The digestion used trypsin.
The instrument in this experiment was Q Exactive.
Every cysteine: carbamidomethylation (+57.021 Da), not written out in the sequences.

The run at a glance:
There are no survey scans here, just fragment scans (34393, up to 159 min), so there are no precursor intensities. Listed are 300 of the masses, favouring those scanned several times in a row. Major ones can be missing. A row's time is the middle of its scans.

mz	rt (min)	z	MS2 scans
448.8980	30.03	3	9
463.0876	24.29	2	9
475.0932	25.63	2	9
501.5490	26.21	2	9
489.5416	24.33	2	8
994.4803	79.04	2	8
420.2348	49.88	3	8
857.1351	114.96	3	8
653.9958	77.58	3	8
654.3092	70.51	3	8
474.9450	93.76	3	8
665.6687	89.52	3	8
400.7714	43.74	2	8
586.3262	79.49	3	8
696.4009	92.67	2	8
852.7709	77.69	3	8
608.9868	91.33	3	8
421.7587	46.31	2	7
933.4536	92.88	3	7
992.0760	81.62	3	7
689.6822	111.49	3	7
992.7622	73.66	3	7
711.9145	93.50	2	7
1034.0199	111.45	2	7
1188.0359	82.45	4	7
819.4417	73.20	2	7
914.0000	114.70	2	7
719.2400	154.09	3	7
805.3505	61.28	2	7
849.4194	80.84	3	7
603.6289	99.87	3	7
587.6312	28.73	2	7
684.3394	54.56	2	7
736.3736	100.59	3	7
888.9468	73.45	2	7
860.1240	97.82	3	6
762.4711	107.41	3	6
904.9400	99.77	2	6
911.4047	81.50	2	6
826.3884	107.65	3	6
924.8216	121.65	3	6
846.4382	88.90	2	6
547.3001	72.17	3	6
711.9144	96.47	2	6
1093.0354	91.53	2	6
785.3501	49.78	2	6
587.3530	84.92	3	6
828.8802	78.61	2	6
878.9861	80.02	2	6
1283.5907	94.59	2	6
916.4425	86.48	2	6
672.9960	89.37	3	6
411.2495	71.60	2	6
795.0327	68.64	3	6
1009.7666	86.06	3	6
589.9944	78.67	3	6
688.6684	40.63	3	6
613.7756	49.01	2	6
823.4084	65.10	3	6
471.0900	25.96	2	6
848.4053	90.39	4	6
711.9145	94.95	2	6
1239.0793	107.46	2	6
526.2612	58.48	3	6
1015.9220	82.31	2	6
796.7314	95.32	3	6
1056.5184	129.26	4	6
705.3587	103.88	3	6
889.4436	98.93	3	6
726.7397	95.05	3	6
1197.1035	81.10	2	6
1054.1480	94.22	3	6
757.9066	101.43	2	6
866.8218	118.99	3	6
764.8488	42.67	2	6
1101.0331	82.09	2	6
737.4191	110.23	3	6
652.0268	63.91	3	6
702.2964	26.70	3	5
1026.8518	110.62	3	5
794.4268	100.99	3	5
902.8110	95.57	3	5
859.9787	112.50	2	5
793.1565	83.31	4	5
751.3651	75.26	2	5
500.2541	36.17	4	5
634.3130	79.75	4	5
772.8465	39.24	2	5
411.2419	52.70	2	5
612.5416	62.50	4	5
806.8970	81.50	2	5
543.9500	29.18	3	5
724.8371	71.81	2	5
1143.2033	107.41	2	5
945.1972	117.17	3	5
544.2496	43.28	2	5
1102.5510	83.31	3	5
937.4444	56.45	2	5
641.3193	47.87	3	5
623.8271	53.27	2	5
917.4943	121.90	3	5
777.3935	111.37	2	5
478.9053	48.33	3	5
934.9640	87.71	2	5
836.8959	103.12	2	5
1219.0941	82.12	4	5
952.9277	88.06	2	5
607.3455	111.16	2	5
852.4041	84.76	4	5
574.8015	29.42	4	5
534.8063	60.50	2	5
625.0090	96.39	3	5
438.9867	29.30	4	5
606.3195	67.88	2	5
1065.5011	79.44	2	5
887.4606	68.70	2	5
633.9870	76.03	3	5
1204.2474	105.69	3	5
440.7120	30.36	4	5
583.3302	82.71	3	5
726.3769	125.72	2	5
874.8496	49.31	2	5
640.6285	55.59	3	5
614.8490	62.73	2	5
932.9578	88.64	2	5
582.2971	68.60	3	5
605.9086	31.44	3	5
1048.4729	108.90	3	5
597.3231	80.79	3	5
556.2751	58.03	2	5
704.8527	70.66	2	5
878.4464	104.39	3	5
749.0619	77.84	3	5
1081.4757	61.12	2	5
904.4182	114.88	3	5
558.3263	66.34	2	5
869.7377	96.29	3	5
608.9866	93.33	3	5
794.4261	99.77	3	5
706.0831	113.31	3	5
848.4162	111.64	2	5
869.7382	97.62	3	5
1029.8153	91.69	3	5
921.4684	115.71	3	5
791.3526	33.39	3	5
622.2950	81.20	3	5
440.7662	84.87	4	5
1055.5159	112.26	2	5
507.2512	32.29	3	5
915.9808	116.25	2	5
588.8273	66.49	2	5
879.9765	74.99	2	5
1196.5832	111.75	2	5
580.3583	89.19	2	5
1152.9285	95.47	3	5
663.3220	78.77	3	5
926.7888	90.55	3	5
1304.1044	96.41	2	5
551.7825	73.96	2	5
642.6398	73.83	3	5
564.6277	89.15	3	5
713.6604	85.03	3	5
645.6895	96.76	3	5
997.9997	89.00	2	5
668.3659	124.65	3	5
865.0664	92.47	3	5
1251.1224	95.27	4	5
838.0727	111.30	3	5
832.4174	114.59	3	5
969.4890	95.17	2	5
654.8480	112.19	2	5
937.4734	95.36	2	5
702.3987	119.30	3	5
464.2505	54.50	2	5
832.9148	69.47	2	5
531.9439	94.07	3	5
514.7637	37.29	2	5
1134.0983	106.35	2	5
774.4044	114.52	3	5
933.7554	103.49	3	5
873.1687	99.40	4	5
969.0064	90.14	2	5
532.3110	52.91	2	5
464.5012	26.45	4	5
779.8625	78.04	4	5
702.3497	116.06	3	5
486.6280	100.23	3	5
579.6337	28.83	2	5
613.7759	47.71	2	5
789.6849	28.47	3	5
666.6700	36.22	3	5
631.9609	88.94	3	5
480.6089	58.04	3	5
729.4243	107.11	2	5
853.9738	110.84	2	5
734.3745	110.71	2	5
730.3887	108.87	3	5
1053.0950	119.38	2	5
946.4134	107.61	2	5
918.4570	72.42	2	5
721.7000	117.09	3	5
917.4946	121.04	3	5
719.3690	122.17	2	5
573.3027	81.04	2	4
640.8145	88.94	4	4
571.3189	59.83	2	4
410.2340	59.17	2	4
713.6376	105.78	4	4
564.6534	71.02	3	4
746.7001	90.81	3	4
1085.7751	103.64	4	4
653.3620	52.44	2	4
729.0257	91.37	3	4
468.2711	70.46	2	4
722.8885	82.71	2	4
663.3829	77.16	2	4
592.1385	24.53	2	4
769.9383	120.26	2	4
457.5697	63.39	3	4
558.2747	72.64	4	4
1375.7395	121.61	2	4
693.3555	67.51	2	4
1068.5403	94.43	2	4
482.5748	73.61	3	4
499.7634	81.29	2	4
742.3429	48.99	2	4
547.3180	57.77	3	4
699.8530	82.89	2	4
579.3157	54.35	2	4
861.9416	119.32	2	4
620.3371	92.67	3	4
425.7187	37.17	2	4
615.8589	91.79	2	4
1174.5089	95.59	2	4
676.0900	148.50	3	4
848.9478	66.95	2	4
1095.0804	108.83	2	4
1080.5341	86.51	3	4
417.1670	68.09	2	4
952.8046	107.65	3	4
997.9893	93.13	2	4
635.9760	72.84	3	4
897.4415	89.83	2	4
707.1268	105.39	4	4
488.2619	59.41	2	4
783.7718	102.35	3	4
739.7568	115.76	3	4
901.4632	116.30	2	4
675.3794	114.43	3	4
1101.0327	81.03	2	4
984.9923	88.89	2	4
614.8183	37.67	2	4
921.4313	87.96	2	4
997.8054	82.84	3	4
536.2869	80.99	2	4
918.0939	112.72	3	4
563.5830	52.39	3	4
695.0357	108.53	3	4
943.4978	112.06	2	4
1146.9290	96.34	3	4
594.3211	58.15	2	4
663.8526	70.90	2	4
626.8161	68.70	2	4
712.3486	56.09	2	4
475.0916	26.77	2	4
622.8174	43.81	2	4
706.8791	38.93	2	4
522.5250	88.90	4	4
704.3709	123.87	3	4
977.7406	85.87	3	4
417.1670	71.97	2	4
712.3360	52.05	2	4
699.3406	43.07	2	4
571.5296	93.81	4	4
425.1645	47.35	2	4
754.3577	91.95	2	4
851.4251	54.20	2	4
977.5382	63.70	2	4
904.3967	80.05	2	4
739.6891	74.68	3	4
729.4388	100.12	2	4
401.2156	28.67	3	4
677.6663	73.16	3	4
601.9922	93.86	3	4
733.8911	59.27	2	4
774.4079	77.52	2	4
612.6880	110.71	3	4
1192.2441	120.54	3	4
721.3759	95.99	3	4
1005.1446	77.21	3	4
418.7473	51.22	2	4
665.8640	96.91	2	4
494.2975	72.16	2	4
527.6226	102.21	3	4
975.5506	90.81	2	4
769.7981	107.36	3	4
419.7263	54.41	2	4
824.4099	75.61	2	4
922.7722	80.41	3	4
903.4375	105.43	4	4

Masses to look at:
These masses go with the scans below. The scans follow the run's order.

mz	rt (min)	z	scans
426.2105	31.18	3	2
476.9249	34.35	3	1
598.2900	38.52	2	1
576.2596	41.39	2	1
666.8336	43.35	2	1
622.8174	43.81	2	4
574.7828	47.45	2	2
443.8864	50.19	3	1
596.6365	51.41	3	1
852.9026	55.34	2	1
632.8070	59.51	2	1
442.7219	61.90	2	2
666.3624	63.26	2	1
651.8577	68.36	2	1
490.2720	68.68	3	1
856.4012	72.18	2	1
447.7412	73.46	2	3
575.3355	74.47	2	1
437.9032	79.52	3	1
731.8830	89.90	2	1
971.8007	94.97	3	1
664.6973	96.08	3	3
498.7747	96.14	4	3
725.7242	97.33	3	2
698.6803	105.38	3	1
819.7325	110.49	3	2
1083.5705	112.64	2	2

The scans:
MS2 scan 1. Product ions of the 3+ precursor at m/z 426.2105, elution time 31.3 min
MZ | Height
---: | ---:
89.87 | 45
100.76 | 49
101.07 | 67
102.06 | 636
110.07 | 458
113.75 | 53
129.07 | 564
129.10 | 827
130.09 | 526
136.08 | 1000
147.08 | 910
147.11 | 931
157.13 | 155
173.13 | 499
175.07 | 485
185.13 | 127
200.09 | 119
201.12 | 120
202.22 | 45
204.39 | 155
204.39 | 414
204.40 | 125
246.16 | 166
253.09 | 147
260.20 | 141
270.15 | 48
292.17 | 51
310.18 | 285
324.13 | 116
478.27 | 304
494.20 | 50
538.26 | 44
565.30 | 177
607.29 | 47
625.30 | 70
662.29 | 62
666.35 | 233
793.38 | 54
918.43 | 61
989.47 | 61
Peak labels: 110.07 imm H, 129.10 y1-H2O+, 130.09 y1-NH3+, 136.08 imm Y, 147.08 a2+, 147.11 y1+, 157.13 internal LA-CO, 173.13 internal SL-CO, 175.07 b2+, 185.13 internal LA, 201.12 internal SL, 253.09 internal DH, 270.15 b3-H2O+, 292.17 y2-H2O+, 310.18 y2+, 324.13 internal ADH, 478.27 y4+, 565.30 y5+, 666.35 y6+, 918.43 y8+, 989.47 y9+
ID: SSLADHTSPAYK, high

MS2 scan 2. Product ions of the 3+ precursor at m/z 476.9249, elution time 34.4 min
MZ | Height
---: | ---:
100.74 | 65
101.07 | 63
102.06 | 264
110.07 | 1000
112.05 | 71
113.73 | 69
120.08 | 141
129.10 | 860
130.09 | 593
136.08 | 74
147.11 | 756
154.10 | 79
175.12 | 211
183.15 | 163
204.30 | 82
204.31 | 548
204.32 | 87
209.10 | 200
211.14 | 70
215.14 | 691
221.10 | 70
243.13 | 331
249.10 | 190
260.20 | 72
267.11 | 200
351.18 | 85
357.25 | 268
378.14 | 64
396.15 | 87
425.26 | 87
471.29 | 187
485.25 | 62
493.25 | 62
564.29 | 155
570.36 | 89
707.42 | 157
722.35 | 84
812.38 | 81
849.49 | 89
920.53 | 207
Peak labels: 102.06 imm E, 110.07 imm H, 129.10 y1-H2O+, 130.09 y1-NH3+, 147.11 y1+, 183.15 internal PL-CO, 209.10 internal HA, 211.14 internal PL, 215.14 a2+, 243.13 b2+, 249.10 internal EH-H2O, 260.20 y2+, 267.11 internal EH, 351.18 internal HVN, 357.25 y3+, 378.14 internal EEH-H2O, 396.15 internal EEH, 471.29 y4+, 570.36 y5+, 707.42 y6+, 722.35 b7+, 849.49 y8+, 920.53 y9+
ID: LEEHAAAHVNPLK, high

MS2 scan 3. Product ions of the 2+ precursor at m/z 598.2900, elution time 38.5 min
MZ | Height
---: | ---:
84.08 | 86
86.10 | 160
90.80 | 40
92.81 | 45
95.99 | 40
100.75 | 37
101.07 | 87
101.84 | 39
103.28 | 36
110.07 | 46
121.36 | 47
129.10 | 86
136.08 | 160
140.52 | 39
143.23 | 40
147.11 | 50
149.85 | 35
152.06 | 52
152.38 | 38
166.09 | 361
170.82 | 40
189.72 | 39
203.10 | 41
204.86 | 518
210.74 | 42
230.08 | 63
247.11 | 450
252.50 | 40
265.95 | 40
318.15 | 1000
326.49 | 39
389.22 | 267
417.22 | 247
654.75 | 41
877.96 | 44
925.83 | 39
Peak labels: no ion series assigned
ID: unassigned

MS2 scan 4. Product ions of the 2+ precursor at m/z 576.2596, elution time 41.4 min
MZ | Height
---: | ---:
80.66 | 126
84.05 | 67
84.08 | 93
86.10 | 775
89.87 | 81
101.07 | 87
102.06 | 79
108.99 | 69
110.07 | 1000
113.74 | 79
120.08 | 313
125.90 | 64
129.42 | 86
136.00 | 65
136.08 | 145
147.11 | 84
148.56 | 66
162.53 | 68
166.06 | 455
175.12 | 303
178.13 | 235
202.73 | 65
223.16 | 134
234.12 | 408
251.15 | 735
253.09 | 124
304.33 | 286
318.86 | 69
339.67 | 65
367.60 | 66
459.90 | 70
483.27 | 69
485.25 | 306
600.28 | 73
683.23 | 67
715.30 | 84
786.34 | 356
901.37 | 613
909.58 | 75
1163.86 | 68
Peak labels: 86.10 imm L/I, 110.07 imm H, 120.08 imm F, 136.08 imm Y, 175.12 y1+, 223.16 a2+, 251.15 b2+, 253.09 internal HD, 485.25 y3+, 600.28 y4+, 715.30 y5+, 786.34 y6+, 901.37 y7+
ID: LHDADDFYR, high

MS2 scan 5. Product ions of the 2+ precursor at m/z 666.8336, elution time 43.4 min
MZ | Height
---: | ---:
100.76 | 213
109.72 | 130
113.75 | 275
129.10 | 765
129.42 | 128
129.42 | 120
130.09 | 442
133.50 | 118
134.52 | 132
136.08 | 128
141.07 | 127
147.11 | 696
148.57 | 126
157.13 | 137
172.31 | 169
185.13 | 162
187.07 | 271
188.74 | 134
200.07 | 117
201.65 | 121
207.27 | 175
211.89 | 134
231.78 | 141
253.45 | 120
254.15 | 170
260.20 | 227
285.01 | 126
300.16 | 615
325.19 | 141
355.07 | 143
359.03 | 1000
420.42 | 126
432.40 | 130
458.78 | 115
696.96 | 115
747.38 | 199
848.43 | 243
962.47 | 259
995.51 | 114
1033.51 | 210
Peak labels: 129.10 y1-H2O+, 130.09 y1-NH3+, 147.11 y1+, 187.07 b2+, 260.20 y2+, 300.16 b3+, 747.38 y6+, 848.43 y7+, 962.47 y8+, 1033.51 y9+
ID: ADLANTCNNVIK, high

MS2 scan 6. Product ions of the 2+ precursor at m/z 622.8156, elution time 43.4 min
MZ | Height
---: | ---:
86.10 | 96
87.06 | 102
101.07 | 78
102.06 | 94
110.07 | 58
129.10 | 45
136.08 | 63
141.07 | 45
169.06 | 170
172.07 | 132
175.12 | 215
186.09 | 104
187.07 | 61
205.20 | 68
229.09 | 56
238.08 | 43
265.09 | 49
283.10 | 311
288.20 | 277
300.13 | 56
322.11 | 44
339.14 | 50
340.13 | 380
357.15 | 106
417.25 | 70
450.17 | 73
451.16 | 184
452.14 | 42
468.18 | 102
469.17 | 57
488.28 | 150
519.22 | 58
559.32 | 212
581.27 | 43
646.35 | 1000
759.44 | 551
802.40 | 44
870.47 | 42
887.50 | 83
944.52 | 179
Peak labels: 86.10 imm L/I, 87.06 imm N, 101.07 imm Q, 102.06 a1+, 169.06 b2-H2O+, 172.07 internal GN, 175.12 y1+, 186.09 internal GQ, 187.07 b2+, 229.09 internal GNG, 283.10 b3-H2O+, 288.20 y2+, 300.13 internal NGQ, 340.13 b4-H2O+, 357.15 internal GNGQ, 417.25 y3+, 468.18 b5-H2O+, 469.17 b5-NH3+, 488.28 y4+, 559.32 y5+, 581.27 b6-H2O+, 646.35 y6+, 759.44 y7+, 870.47 y8-NH3+, 887.50 y8+, 944.52 y9+
ID: EGNGQISAAELR, high

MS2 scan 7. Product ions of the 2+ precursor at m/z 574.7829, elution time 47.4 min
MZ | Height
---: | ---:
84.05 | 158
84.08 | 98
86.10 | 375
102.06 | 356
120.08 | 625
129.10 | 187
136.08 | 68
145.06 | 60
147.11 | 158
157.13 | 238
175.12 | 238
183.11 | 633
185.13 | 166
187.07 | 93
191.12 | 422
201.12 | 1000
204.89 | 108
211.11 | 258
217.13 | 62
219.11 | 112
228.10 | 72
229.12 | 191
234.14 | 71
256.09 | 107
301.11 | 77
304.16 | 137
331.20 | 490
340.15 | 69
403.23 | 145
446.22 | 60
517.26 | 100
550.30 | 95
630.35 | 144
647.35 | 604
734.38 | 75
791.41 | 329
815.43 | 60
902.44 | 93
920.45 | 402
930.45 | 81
Peak labels: 84.08 imm K-NH3, 86.10 imm L/I, 120.08 imm F, 129.10 y1-H2O+, 147.11 y1+, 191.12 a2+, 219.11 b2+, 234.14 y2+, 301.11 internal DNA, 331.20 y3+, 446.22 y4+, 517.26 y5+, 630.35 y6+, 815.43 y8+, 930.45 y9+
ID: AFDNALADPSK, high

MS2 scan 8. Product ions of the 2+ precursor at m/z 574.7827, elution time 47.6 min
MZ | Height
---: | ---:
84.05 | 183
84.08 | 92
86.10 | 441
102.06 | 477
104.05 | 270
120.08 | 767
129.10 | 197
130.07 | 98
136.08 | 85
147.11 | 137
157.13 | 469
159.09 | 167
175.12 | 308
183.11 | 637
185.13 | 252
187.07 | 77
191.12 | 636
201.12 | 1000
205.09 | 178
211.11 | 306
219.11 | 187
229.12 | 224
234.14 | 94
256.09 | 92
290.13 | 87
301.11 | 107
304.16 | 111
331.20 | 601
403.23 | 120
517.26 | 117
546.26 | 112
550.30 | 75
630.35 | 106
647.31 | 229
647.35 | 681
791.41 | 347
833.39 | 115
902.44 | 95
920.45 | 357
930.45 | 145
Same precursor as scan 7 and at about the same time. Shared peaks include that scan's b2+, y1+, y2+, y3+, y5+, y6+ and y9+.
Peak labels: 84.08 imm K-NH3, 86.10 imm L/I, 120.08 imm F, 129.10 y1-H2O+, 147.11 y1+, 191.12 a2+, 219.11 b2+, 234.14 y2+, 301.11 internal DNA, 331.20 y3+, 517.26 y5+, 630.35 y6+, 930.45 y9+
ID: AFDNALADPSK, high

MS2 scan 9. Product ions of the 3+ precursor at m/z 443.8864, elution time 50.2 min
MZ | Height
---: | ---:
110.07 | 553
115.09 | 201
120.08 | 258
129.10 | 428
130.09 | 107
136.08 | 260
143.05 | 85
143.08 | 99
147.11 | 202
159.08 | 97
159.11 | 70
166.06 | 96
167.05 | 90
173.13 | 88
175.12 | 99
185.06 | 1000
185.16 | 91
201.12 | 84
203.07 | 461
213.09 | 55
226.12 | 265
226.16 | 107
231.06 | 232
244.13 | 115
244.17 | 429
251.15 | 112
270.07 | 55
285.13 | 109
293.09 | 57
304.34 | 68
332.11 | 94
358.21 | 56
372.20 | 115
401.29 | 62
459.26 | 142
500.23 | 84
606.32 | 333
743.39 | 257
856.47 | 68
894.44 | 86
Peak labels: 110.07 imm H, 120.08 imm F, 129.10 y1-H2O+, 130.09 y1-NH3+, 147.11 y1+, 203.07 a2+, 226.12 internal GSV-H2O, 226.16 y2-H2O+, 231.06 b2+, 244.13 internal GSV, 244.17 y2+, 251.15 internal IH, 270.07 b3-H2O+, 285.13 internal HF, 358.21 y3+, 372.20 y6++, 459.26 y4+, 500.23 internal HFTN, 606.32 y5+, 743.39 y6+, 856.47 y7+
ID: DDGSVIHFTNPK, high

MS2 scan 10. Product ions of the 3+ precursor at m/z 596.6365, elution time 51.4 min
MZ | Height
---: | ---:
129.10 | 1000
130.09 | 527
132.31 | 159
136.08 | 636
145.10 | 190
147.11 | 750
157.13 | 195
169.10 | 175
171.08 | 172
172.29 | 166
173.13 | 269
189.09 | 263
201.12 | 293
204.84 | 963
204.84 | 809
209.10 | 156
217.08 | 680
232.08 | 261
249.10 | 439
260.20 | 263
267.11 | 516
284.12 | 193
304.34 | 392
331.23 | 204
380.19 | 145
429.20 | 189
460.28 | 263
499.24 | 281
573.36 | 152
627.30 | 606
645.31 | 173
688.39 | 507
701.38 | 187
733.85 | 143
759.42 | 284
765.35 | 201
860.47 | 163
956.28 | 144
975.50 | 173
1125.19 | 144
Peak labels: 129.10 y1-H2O+, 130.09 y1-NH3+, 147.11 y1+, 169.10 internal PA, 189.09 internal DT-CO, 209.10 internal HA, 217.08 internal DT, 249.10 b2-H2O+, 260.20 y2+, 267.11 b2+, 284.12 internal PAD, 331.23 y3+, 380.19 b3+, 429.20 internal ADIE, 460.28 y4+, 499.24 b4-H2O+, 573.36 y5+, 627.30 b6-H2O+, 645.31 b6+, 688.39 y6+, 759.42 y7+, 860.47 y8+, 975.50 y9+
ID: EHLHAGPADTADIEALK, high

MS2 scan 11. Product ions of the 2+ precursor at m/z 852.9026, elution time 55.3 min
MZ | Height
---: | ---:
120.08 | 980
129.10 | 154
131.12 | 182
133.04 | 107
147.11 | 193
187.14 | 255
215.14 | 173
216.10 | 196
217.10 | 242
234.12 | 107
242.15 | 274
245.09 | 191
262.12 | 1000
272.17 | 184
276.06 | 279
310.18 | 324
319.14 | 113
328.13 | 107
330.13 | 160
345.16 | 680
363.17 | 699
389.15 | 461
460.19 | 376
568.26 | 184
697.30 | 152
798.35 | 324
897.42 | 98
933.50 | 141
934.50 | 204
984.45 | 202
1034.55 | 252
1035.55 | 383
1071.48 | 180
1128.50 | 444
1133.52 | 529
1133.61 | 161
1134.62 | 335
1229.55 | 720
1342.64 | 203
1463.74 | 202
Peak labels: 120.08 imm F, 129.10 y1-H2O+, 147.11 y1+, 187.14 internal TL-CO, 215.14 internal TL, 216.10 internal NT, 234.12 a2+, 245.09 b2-NH3+, 262.12 b2+, 310.18 y2+, 345.16 b3-H2O+, 363.17 b3+, 568.26 y4+, 697.30 y5+, 798.35 y6+, 897.42 y7+, 984.45 y8+, 1071.48 y9+, 1128.50 y10+, 1229.55 y11+, 1342.64 y12+
ID: FNTLTGSSVTEEEYK, high

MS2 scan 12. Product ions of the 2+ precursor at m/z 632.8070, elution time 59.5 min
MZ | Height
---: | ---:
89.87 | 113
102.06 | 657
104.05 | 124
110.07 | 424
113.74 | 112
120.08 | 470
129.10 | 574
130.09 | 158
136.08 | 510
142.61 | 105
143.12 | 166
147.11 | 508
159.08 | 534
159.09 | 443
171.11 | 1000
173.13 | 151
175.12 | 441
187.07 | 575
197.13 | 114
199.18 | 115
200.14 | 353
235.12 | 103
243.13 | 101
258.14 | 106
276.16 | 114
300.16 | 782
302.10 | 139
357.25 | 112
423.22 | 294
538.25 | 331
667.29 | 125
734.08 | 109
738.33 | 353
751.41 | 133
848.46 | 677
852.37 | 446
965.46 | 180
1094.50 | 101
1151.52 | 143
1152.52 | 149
Peak labels: 102.06 imm E, 120.08 imm F, 129.10 y1-H2O+, 130.09 y1-NH3+, 143.12 a2+, 147.11 y1+, 159.08 internal GE-CO, 171.11 b2+, 187.07 internal GE, 243.13 internal EL, 258.14 y2-H2O+, 276.16 y2+, 300.16 b3+, 423.22 y3+, 538.25 y4+, 667.29 y5+, 738.33 y6+, 852.37 y7+, 965.46 y8+, 1094.50 y9+, 1151.52 y10+, 1152.52 y10+ M+1
ID: IGELNAEDFEK, high

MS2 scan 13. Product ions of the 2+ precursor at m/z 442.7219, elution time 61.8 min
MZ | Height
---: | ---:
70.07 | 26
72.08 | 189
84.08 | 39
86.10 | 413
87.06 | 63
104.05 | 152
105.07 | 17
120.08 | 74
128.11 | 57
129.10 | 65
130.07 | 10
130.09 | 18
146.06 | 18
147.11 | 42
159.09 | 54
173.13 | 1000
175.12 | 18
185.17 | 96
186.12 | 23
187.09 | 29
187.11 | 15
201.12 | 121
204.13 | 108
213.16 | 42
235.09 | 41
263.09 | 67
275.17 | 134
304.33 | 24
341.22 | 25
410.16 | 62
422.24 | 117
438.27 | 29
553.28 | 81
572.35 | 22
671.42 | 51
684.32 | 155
Peak labels: 84.08 imm K-NH3, 86.10 imm L/I, 104.05 imm M, 120.08 imm F, 129.10 y1-H2O+, 130.09 y1-NH3+, 147.11 y1+, 173.13 a2+, 186.12 y2-H2O+, 187.11 y2-NH3+, 201.12 b2+, 204.13 y2+, 235.09 internal MM-CO, 263.09 internal MM, 275.17 y3+, 410.16 internal MMF, 422.24 y4+, 553.28 y5+, 684.32 y6+
ID: SIMMFAGK, high

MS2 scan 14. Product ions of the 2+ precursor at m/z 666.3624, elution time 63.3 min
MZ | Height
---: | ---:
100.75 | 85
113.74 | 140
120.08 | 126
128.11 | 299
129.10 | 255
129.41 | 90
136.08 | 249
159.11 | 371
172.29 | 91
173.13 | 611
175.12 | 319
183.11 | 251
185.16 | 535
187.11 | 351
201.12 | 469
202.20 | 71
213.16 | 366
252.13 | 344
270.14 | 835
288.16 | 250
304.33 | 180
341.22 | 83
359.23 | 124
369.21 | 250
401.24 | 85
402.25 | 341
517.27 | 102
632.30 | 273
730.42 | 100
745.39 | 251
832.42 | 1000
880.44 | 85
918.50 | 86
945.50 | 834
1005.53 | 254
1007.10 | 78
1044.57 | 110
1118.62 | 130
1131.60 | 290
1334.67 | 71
Peak labels: 159.11 internal SV-CO, 173.13 a2+, 175.12 y1+, 183.11 b2-H2O+, 185.16 internal VL-CO, 187.11 internal SV, 201.12 b2+, 213.16 internal VL, 270.14 b3-H2O+, 288.16 b3+, 369.21 b4-H2O+, 401.24 internal TSVL, 402.25 y3+, 517.27 y4+, 632.30 y5+, 745.39 y6+, 832.42 y7+, 945.50 y8+, 1044.57 y9+, 1131.60 y10+
ID: VTSVLSLDDQVR, high

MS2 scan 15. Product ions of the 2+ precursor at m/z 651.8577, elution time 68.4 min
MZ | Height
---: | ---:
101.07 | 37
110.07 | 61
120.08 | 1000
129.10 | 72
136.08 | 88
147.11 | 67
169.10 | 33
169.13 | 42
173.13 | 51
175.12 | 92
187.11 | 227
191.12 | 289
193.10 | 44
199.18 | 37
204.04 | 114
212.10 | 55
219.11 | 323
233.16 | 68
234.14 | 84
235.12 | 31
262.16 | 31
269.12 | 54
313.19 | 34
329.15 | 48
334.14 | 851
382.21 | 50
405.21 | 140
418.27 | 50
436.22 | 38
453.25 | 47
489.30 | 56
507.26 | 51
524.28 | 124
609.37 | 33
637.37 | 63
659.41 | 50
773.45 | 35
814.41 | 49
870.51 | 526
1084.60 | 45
Peak labels: 120.08 imm F, 129.10 y1-H2O+, 147.11 y1+, 191.12 a2+, 212.10 internal PN, 219.11 b2+, 234.14 y2+, 269.12 internal PNG, 313.19 internal GLAA, 334.14 b3+, 382.21 internal PNGL, 418.27 y4+, 453.25 internal PNGLA, 489.30 y5+, 524.28 internal PNGLAA, 659.41 y7+, 773.45 y8+, 814.41 b8+, 870.51 y9+, 1084.60 y11+
ID: FADVPNGLAAISK, low; alternatively FADVPNGLAALSK, low

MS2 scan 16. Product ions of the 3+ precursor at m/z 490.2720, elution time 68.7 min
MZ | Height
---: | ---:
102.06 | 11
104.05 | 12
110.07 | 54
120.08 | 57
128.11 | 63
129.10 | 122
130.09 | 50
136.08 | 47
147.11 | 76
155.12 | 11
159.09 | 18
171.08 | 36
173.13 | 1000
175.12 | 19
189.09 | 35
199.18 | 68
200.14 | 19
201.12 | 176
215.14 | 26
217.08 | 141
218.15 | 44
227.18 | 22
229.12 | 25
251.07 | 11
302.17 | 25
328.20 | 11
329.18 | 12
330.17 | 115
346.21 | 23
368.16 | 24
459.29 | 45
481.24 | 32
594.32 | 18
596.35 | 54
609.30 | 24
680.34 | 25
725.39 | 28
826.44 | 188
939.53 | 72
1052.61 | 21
Peak labels: 102.06 imm E, 110.07 imm H, 129.10 y1-H2O+, 130.09 y1-NH3+, 147.11 y1+, 173.13 a2+, 189.09 internal TD-CO, 199.18 internal LI-CO, 200.14 y2-H2O+, 201.12 b2+, 215.14 internal IT, 217.08 internal TD, 218.15 y2+, 227.18 internal LI, 229.12 internal DL, 302.17 b3+, 328.20 y3-H2O+, 329.18 y3-NH3+, 330.17 internal TDL, 346.21 y3+, 368.16 internal TEH, 459.29 y4+, 481.24 internal ITEH, 596.35 y5+, 725.39 y6+, 826.44 y7+, 939.53 y8+, 1052.61 y9+
ID: TVTDLITEHLQAK, high

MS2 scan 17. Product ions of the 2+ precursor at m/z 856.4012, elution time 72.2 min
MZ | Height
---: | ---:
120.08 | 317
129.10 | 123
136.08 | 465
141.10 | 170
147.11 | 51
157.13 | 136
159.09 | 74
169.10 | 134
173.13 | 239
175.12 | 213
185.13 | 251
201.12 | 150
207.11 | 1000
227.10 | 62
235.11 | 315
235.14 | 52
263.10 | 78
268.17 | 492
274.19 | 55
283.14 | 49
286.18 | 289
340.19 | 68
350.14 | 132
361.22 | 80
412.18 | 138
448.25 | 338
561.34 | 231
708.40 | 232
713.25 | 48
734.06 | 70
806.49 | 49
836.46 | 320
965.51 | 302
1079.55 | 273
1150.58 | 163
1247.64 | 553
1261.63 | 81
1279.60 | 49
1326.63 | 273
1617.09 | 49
Peak labels: 120.08 imm F, 141.10 internal PA-CO, 169.10 internal PA, 173.13 internal LS-CO, 175.12 y1+, 201.12 internal LS, 207.11 a2+, 235.11 b2+, 263.10 internal FD, 274.19 y2+, 283.14 internal PAN, 350.14 b3+, 361.22 y3+, 412.18 internal PANE, 448.25 y4+, 561.34 y5+, 708.40 y6+, 836.46 y7+, 965.51 y8+, 1079.55 y9+, 1150.58 y10+, 1247.64 y11+
ID: SFDDPANEQFLSSVR, high

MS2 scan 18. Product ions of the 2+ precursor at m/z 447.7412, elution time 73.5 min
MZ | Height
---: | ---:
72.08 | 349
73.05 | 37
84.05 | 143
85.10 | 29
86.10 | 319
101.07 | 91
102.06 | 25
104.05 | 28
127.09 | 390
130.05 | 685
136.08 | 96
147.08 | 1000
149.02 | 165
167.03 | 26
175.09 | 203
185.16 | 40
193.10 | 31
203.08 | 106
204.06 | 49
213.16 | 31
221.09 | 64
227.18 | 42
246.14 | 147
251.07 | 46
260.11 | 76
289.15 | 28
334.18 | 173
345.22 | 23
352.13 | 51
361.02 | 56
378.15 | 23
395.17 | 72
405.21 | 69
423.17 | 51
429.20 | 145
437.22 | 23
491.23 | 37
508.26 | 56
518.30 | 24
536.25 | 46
Peak labels: 72.08 imm V, 84.05 imm Q-NH3, 86.10 imm L/I, 101.07 imm Q, 104.05 imm M, 130.05 y1-NH3+, 136.08 imm Y, 147.08 y1+, 175.09 a2+, 185.16 internal LV-CO, 193.10 internal GY-CO, 203.08 b2+, 213.16 internal LV, 221.09 internal GY, 227.18 internal IL, 246.14 y2+, 260.11 b3+, 334.18 internal GYI, 352.13 internal MGY, 395.17 a4+, 423.17 b4+, 508.26 a5+, 536.25 b5+
ID: AMGYILVQ, high

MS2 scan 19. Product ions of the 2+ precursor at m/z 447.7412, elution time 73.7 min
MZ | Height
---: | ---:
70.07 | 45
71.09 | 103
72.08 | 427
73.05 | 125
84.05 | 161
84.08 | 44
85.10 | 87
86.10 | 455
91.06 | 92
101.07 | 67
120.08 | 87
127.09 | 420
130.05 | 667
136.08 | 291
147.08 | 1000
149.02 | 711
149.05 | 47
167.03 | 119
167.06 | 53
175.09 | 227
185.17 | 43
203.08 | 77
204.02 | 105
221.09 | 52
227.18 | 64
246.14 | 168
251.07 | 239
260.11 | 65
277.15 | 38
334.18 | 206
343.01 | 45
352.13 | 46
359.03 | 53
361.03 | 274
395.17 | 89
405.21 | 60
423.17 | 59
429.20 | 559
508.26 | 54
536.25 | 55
The same precursor as scan 18 and at about the same time. The peaks in common include scan 18's b2+, b3+, b4+, b5+, y1+ and y2+.
Peak labels: 72.08 imm V, 84.05 imm Q-NH3, 86.10 imm L/I, 101.07 imm Q, 130.05 y1-NH3+, 136.08 imm Y, 147.08 y1+, 175.09 a2+, 203.08 b2+, 221.09 internal GY, 227.18 internal IL, 246.14 y2+, 260.11 b3+, 277.15 internal YI, 334.18 internal GYI, 352.13 internal MGY, 395.17 a4+, 423.17 b4+, 508.26 a5+, 536.25 b5+
ID: AMGYILVQ, high

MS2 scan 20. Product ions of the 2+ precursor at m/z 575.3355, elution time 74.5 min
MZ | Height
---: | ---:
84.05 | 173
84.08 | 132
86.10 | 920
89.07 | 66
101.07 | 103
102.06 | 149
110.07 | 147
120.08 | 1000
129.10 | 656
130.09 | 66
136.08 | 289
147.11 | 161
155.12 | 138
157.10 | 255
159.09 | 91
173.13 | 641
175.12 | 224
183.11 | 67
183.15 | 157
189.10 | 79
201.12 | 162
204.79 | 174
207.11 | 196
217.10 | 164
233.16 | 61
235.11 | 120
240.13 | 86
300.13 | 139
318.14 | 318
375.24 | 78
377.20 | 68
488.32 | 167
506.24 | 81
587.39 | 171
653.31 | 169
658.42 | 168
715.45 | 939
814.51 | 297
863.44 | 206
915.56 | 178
Peak labels: 86.10 imm L/I, 120.08 imm F, 129.10 internal VG-CO, 157.10 internal VG, 173.13 internal TV-CO, 175.12 y1+, 183.11 internal TV-H2O, 201.12 internal TV, 207.11 a2+, 217.10 b2-H2O+, 235.11 b2+, 318.14 b3-H2O+, 375.24 y3+, 488.32 y4+, 587.39 y5+, 658.42 y6+, 715.45 y7+, 814.51 y8+, 915.56 y9+
ID: FSTVGAVLSIR, high

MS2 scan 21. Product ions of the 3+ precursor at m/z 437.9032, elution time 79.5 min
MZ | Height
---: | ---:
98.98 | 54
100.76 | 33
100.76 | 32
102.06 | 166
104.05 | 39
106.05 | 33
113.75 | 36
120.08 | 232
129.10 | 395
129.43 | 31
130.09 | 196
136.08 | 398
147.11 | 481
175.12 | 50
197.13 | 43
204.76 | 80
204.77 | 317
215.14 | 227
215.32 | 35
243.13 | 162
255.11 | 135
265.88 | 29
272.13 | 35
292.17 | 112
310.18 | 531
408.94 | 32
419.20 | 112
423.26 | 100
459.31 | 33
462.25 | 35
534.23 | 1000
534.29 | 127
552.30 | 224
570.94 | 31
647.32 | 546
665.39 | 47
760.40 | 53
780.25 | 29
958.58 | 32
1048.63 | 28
Peak labels: 102.06 imm E, 120.08 imm F, 129.10 y1-H2O+, 130.09 y1-NH3+, 136.08 imm Y, 147.11 y1+, 215.14 internal LE-CO, 243.13 internal LE, 255.11 b2-NH3+, 272.13 b2+, 292.17 y2-H2O+, 310.18 y2+, 419.20 b3+, 423.26 y3+, 534.23 b4+, 534.29 y4-H2O+, 552.30 y4+, 647.32 b5+, 665.39 y5+, 760.40 b6+
ID: DRFDLLEIYK, high

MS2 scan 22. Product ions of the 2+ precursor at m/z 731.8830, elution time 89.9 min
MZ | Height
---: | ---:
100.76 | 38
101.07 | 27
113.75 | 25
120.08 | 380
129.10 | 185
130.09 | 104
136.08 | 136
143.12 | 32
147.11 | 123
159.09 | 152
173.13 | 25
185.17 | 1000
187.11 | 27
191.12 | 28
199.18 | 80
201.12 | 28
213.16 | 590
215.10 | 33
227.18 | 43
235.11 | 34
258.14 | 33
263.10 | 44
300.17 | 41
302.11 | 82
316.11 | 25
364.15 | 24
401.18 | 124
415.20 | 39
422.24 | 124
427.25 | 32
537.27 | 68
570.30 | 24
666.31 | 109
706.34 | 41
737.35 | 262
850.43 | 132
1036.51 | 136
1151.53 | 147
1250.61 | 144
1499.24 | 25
Peak labels: 101.07 imm Q, 120.08 imm F, 129.10 y1-H2O+, 130.09 y1-NH3+, 147.11 y1+, 159.09 imm W, 185.17 a2+, 187.11 internal VD-CO, 213.16 b2+, 215.10 internal VD, 235.11 internal DF-CO, 258.14 y2-NH3+, 263.10 internal DF, 300.17 internal WL, 302.11 internal DW, 316.11 internal AED, 401.18 internal VDW, 415.20 internal DWL, 422.24 y3+, 427.25 b4+, 537.27 y4+, 666.31 y5+, 737.35 y6+, 850.43 y7+, 1036.51 y8+, 1151.53 y9+, 1250.61 y10+
ID: VIVDWLAEDFQK, high

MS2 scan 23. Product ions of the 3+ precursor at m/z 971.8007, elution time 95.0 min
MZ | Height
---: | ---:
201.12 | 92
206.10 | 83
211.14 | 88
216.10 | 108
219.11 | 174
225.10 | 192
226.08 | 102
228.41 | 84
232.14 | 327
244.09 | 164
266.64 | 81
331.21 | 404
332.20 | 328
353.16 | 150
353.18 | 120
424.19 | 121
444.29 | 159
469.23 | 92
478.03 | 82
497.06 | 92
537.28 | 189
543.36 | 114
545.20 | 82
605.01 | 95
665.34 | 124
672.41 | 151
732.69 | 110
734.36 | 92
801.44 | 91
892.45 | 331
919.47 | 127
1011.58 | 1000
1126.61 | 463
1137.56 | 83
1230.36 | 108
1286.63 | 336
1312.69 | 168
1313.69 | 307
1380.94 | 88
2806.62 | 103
Peak labels: 211.14 internal PL, 216.10 internal QS, 225.10 b2+, 226.08 internal NE-H2O, 232.14 y2+, 244.09 internal NE, 331.21 y3+, 353.16 b3+, 424.19 b4+, 444.29 y4+, 469.23 internal PLEE, 537.28 b5+, 543.36 y5+, 545.20 internal NEWD, 665.34 b6+, 672.41 y6+, 734.36 b7-H2O+, 801.44 y7+, 1011.58 y9+, 1126.61 y10+, 1312.69 y11+
ID: SHQALQSPVCSYNEWDPLEEVIVGR, high

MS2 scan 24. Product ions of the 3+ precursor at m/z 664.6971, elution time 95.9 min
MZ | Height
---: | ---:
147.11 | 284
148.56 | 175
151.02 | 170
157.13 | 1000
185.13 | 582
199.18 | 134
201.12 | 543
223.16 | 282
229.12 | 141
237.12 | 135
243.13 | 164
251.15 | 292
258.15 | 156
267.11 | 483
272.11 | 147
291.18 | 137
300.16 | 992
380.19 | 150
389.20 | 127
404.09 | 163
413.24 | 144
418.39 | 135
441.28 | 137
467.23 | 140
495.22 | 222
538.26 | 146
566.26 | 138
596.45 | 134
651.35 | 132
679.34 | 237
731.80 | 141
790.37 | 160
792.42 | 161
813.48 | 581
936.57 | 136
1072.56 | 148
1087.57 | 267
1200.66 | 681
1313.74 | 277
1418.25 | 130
Peak labels: 147.11 y1+, 157.13 a2+, 185.13 b2+, 201.12 internal DL-CO, 223.16 internal HI-CO, 229.12 internal DL, 243.13 internal LE, 251.15 internal HI, 258.15 y2-H2O+, 267.11 internal EH, 300.16 b3+, 380.19 internal LEH, 413.24 b4+, 495.22 internal DLEH, 651.35 a6+, 679.34 b6+, 790.37 y6+, 792.42 b7+, 1087.57 y9+, 1200.66 y10+, 1313.74 y11+
ID: IADLEHILALLRDENEK, high

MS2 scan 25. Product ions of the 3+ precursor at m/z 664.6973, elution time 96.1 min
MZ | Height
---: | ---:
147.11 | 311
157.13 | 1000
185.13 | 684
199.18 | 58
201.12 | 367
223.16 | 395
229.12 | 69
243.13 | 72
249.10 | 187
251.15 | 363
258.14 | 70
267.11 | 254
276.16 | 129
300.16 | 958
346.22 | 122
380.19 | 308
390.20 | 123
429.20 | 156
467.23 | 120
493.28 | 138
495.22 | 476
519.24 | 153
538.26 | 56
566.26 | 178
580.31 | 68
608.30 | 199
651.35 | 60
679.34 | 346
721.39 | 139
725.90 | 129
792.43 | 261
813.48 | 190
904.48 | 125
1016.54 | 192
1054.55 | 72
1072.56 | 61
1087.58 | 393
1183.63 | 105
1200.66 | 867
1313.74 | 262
Same precursor as scan 24 and at about the same time. The peaks in common include that scan's b2+, b3+, b6+, b7+, y1+, y9+, y10+ and y11+.
Peak labels: 147.11 y1+, 157.13 a2+, 185.13 b2+, 201.12 internal DL-CO, 223.16 internal HI-CO, 229.12 internal DL, 243.13 internal LE, 249.10 internal EH-H2O, 251.15 internal HI, 258.14 y2-H2O+, 267.11 internal EH, 276.16 y2+, 300.16 b3+, 380.19 internal LEH, 390.20 y3+, 429.20 internal ADLE, 493.28 internal LEHI, 495.22 internal DLEH, 519.24 y4+, 651.35 a6+, 679.34 b6+, 725.90 y12++, 792.43 b7+, 904.48 y15++, 1016.54 y8+, 1087.58 y9+, 1183.63 y10-NH3+, 1200.66 y10+, 1313.74 y11+
ID: IADLEHILALLRDENEK, high

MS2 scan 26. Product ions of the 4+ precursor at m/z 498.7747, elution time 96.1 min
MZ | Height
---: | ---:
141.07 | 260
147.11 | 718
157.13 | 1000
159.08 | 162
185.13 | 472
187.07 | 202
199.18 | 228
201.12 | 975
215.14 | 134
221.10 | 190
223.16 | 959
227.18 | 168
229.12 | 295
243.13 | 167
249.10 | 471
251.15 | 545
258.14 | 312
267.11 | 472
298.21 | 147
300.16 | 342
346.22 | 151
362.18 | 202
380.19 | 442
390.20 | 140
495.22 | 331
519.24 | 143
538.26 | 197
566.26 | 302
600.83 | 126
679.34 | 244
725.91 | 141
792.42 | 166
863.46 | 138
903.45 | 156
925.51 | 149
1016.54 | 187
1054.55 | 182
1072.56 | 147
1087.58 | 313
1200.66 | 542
Same neutral mass as scan 24, at another charge and at about the same time. The peaks in common include that scan's b2+, b3+, b6+, b7+, y1+, y9+ and y10+.
Peak labels: 147.11 y1+, 157.13 a2+, 185.13 b2+, 258.14 y2-H2O+, 298.21 internal ILA, 300.16 b3+, 362.18 internal LEH-H2O, 380.19 internal LEH, 390.20 y3+, 495.22 internal DLEH, 519.24 y4+, 600.83 y10++, 679.34 b6+, 725.91 y12++, 792.42 b7+, 903.45 y7+, 1016.54 y8+, 1087.58 y9+, 1200.66 y10+
ID: IADLEHILALLRDENEK, high

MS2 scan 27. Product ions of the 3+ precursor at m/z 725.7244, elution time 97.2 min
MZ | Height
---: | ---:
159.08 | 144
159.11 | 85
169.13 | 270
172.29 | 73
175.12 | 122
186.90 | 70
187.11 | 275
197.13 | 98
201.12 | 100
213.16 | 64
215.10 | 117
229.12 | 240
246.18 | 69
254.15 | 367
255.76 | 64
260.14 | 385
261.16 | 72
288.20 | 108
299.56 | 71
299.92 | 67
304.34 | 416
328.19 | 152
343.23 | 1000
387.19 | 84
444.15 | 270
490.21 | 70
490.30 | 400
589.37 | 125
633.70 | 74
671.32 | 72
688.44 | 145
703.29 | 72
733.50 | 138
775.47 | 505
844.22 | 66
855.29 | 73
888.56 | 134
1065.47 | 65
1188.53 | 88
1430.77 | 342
Peak labels: 159.08 b2+, 159.11 internal SV-CO, 169.13 internal PV-CO, 187.11 internal SV, 197.13 internal PV, 201.12 internal LS, 213.16 internal VL, 215.10 internal DV, 229.12 internal LD, 246.18 y2+, 254.15 b3-H2O+, 260.14 internal MK, 328.19 internal LDV, 343.23 y3+, 387.19 b4+, 444.15 internal PCAD, 490.30 y4+, 589.37 y5+, 688.44 y6+, 775.47 y7+, 888.56 y8+, 1188.53 b11+, 1430.77 y13+
ID: GTLDVMKPCADVLSVVFPVK, high

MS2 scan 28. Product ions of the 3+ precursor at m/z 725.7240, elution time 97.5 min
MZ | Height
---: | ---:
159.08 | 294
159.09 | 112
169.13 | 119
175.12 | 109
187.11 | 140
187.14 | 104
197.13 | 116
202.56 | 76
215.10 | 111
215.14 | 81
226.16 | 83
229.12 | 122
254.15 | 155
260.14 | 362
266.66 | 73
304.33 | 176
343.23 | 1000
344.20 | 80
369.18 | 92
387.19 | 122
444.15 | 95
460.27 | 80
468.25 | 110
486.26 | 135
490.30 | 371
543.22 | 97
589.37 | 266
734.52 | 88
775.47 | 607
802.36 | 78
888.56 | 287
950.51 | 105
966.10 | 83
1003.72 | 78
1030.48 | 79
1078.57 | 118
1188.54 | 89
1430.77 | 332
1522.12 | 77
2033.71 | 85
The same precursor as scan 27 and at about the same time. Shared peaks include that scan's b4+, b11+, y3+, y4+, y5+, y7+, y8+ and y13+.
Peak labels: 159.08 b2+, 169.13 internal PV-CO, 187.11 internal SV, 187.14 internal TL-CO, 197.13 internal PV, 215.10 internal DV, 215.14 internal TL, 226.16 internal KP, 229.12 internal LD, 254.15 b3-H2O+, 260.14 internal MK, 343.23 y3+, 344.20 internal VFP, 369.18 b4-H2O+, 387.19 b4+, 444.15 internal PCAD, 468.25 b5-H2O+, 486.26 b5+, 490.30 y4+, 543.22 internal PCADV, 589.37 y5+, 775.47 y7+, 888.56 y8+, 1188.54 b11+, 1430.77 y13+
ID: GTLDVMKPCADVLSVVFPVK, high

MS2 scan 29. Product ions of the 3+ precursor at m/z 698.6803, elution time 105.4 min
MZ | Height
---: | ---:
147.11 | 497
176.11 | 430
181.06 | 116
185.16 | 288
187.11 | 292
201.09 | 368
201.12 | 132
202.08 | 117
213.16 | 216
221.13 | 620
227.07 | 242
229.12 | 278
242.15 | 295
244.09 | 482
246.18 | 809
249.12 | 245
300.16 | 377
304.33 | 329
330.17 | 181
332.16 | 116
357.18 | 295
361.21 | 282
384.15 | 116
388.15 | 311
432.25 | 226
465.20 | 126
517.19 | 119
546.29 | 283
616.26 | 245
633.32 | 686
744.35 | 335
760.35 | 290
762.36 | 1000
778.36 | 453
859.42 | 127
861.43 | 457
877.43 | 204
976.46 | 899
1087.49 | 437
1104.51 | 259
Peak labels: 147.11 y1+, 185.16 internal VI-CO, 201.09 internal AE, 201.12 internal DL-CO, 202.08 internal SN, 213.16 internal VI, 221.13 a2+, 229.12 internal DL, 242.15 internal IQ, 244.09 internal QD, 246.18 y2+, 249.12 b2+, 300.16 internal DLA, 330.17 internal TDL, 332.16 b3-H2O+, 357.18 internal IQD, 361.21 y3+, 388.15 internal SNAD, 432.25 y4+, 465.20 b4+, 546.29 y5+, 633.32 y6+, 744.35 y7-H2O+, 760.35 b7-H2O+, 762.36 y7+, 778.36 b7+, 859.42 b8-H2O+, 861.43 y8+, 877.43 b8+, 976.46 y9+, 1087.49 y10-NH3+, 1104.51 y10+
ID: FTTDLAEVIQDVESNADVK, high

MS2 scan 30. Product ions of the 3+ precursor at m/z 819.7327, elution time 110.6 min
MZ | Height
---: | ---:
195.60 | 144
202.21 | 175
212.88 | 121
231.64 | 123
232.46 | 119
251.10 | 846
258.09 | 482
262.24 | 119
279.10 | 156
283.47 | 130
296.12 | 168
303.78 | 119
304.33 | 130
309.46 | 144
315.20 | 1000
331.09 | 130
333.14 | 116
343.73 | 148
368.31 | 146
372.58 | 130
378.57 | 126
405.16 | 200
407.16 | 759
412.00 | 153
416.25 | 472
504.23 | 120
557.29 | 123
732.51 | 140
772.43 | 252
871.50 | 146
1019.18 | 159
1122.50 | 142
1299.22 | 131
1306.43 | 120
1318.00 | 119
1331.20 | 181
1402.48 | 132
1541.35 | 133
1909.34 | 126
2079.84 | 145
Peak labels: 251.10 a2+, 258.09 internal PC, 279.10 b2+, 315.20 y3+, 405.16 internal PCF, 407.16 b3+, 416.25 y4+, 504.23 internal PCFV, 772.43 y7+, 871.50 y8+
ID: DYQIPCFVTGEEFVAWVTPAK, fairly high

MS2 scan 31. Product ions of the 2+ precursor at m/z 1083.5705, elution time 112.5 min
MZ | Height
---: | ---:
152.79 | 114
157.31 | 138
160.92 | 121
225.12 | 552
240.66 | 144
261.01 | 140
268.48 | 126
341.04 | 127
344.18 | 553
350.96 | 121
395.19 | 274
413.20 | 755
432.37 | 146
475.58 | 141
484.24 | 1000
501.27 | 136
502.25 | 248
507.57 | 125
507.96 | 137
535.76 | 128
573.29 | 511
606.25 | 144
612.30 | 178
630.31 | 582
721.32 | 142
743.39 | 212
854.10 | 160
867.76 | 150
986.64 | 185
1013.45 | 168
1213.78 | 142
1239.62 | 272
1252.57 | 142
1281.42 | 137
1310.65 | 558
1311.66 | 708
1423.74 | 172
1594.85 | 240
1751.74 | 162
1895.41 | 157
Peak labels: 225.12 b2-H2O+, 344.18 b3+, 413.20 b4-H2O+, 484.24 b5-H2O+, 502.25 b5+, 573.29 b6+, 612.30 b7-H2O+, 630.31 b7+, 743.39 b8+, 1013.45 y8+, 1239.62 y10+, 1310.65 y11+, 1311.66 y11+ M+1, 1423.74 y12+
ID: [Acetyl]-SLTSAAGLLALLDEHEQDLK, fairly high

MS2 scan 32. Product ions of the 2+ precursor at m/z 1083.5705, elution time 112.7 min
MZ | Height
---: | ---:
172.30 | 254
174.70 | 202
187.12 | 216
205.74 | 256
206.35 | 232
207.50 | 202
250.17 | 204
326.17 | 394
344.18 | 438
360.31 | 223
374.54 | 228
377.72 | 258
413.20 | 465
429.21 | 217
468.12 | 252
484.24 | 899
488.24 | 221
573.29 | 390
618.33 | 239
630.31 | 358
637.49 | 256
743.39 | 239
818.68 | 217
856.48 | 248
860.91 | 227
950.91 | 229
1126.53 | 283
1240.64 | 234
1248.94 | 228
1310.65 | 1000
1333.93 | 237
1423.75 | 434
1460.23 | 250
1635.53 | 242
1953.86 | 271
The same precursor as scan 31 and at about the same time. The peaks in common include that scan's b3+, b6+, b7+, b8+, y11+ and y12+.
Peak labels: 326.17 b3-H2O+, 344.18 b3+, 413.20 b4-H2O+, 484.24 b5-H2O+, 573.29 b6+, 630.31 b7+, 743.39 b8+, 856.48 b9+, 1126.53 y9+, 1310.65 y11+, 1423.75 y12+
ID: [Acetyl]-SLTSAAGLLALLDEHEQDLK, fairly high

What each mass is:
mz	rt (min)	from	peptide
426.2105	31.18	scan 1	SSLADHTSPAYK
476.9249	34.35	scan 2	LEEHAAAHVNPLK
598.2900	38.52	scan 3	unknown
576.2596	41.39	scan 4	LHDADDFYR
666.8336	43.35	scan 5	ADLANTCNNVIK
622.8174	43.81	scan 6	EGNGQISAAELR
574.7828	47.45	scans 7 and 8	AFDNALADPSK
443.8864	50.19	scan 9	DDGSVIHFTNPK
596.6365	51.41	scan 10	EHLHAGPADTADIEALK
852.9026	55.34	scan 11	FNTLTGSSVTEEEYK
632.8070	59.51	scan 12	IGELNAEDFEK
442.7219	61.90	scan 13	SIMMFAGK
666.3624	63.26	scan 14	VTSVLSLDDQVR
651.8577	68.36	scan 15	FADVPNGLAAISK (I or L uncertain)
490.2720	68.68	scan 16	TVTDLITEHLQAK
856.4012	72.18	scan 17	SFDDPANEQFLSSVR
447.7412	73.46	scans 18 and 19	AMGYILVQ
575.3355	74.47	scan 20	FSTVGAVLSIR
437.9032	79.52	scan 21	DRFDLLEIYK
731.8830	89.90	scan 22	VIVDWLAEDFQK
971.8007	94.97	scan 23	SHQALQSPVCSYNEWDPLEEVIVGR
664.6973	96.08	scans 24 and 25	IADLEHILALLRDENEK
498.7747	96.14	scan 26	IADLEHILALLRDENEK
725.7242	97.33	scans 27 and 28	GTLDVMKPCADVLSVVFPVK
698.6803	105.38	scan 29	FTTDLAEVIQDVESNADVK
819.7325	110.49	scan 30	DYQIPCFVTGEEFVAWVTPAK
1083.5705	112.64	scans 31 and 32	[Acetyl]-SLTSAAGLLALLDEHEQDLK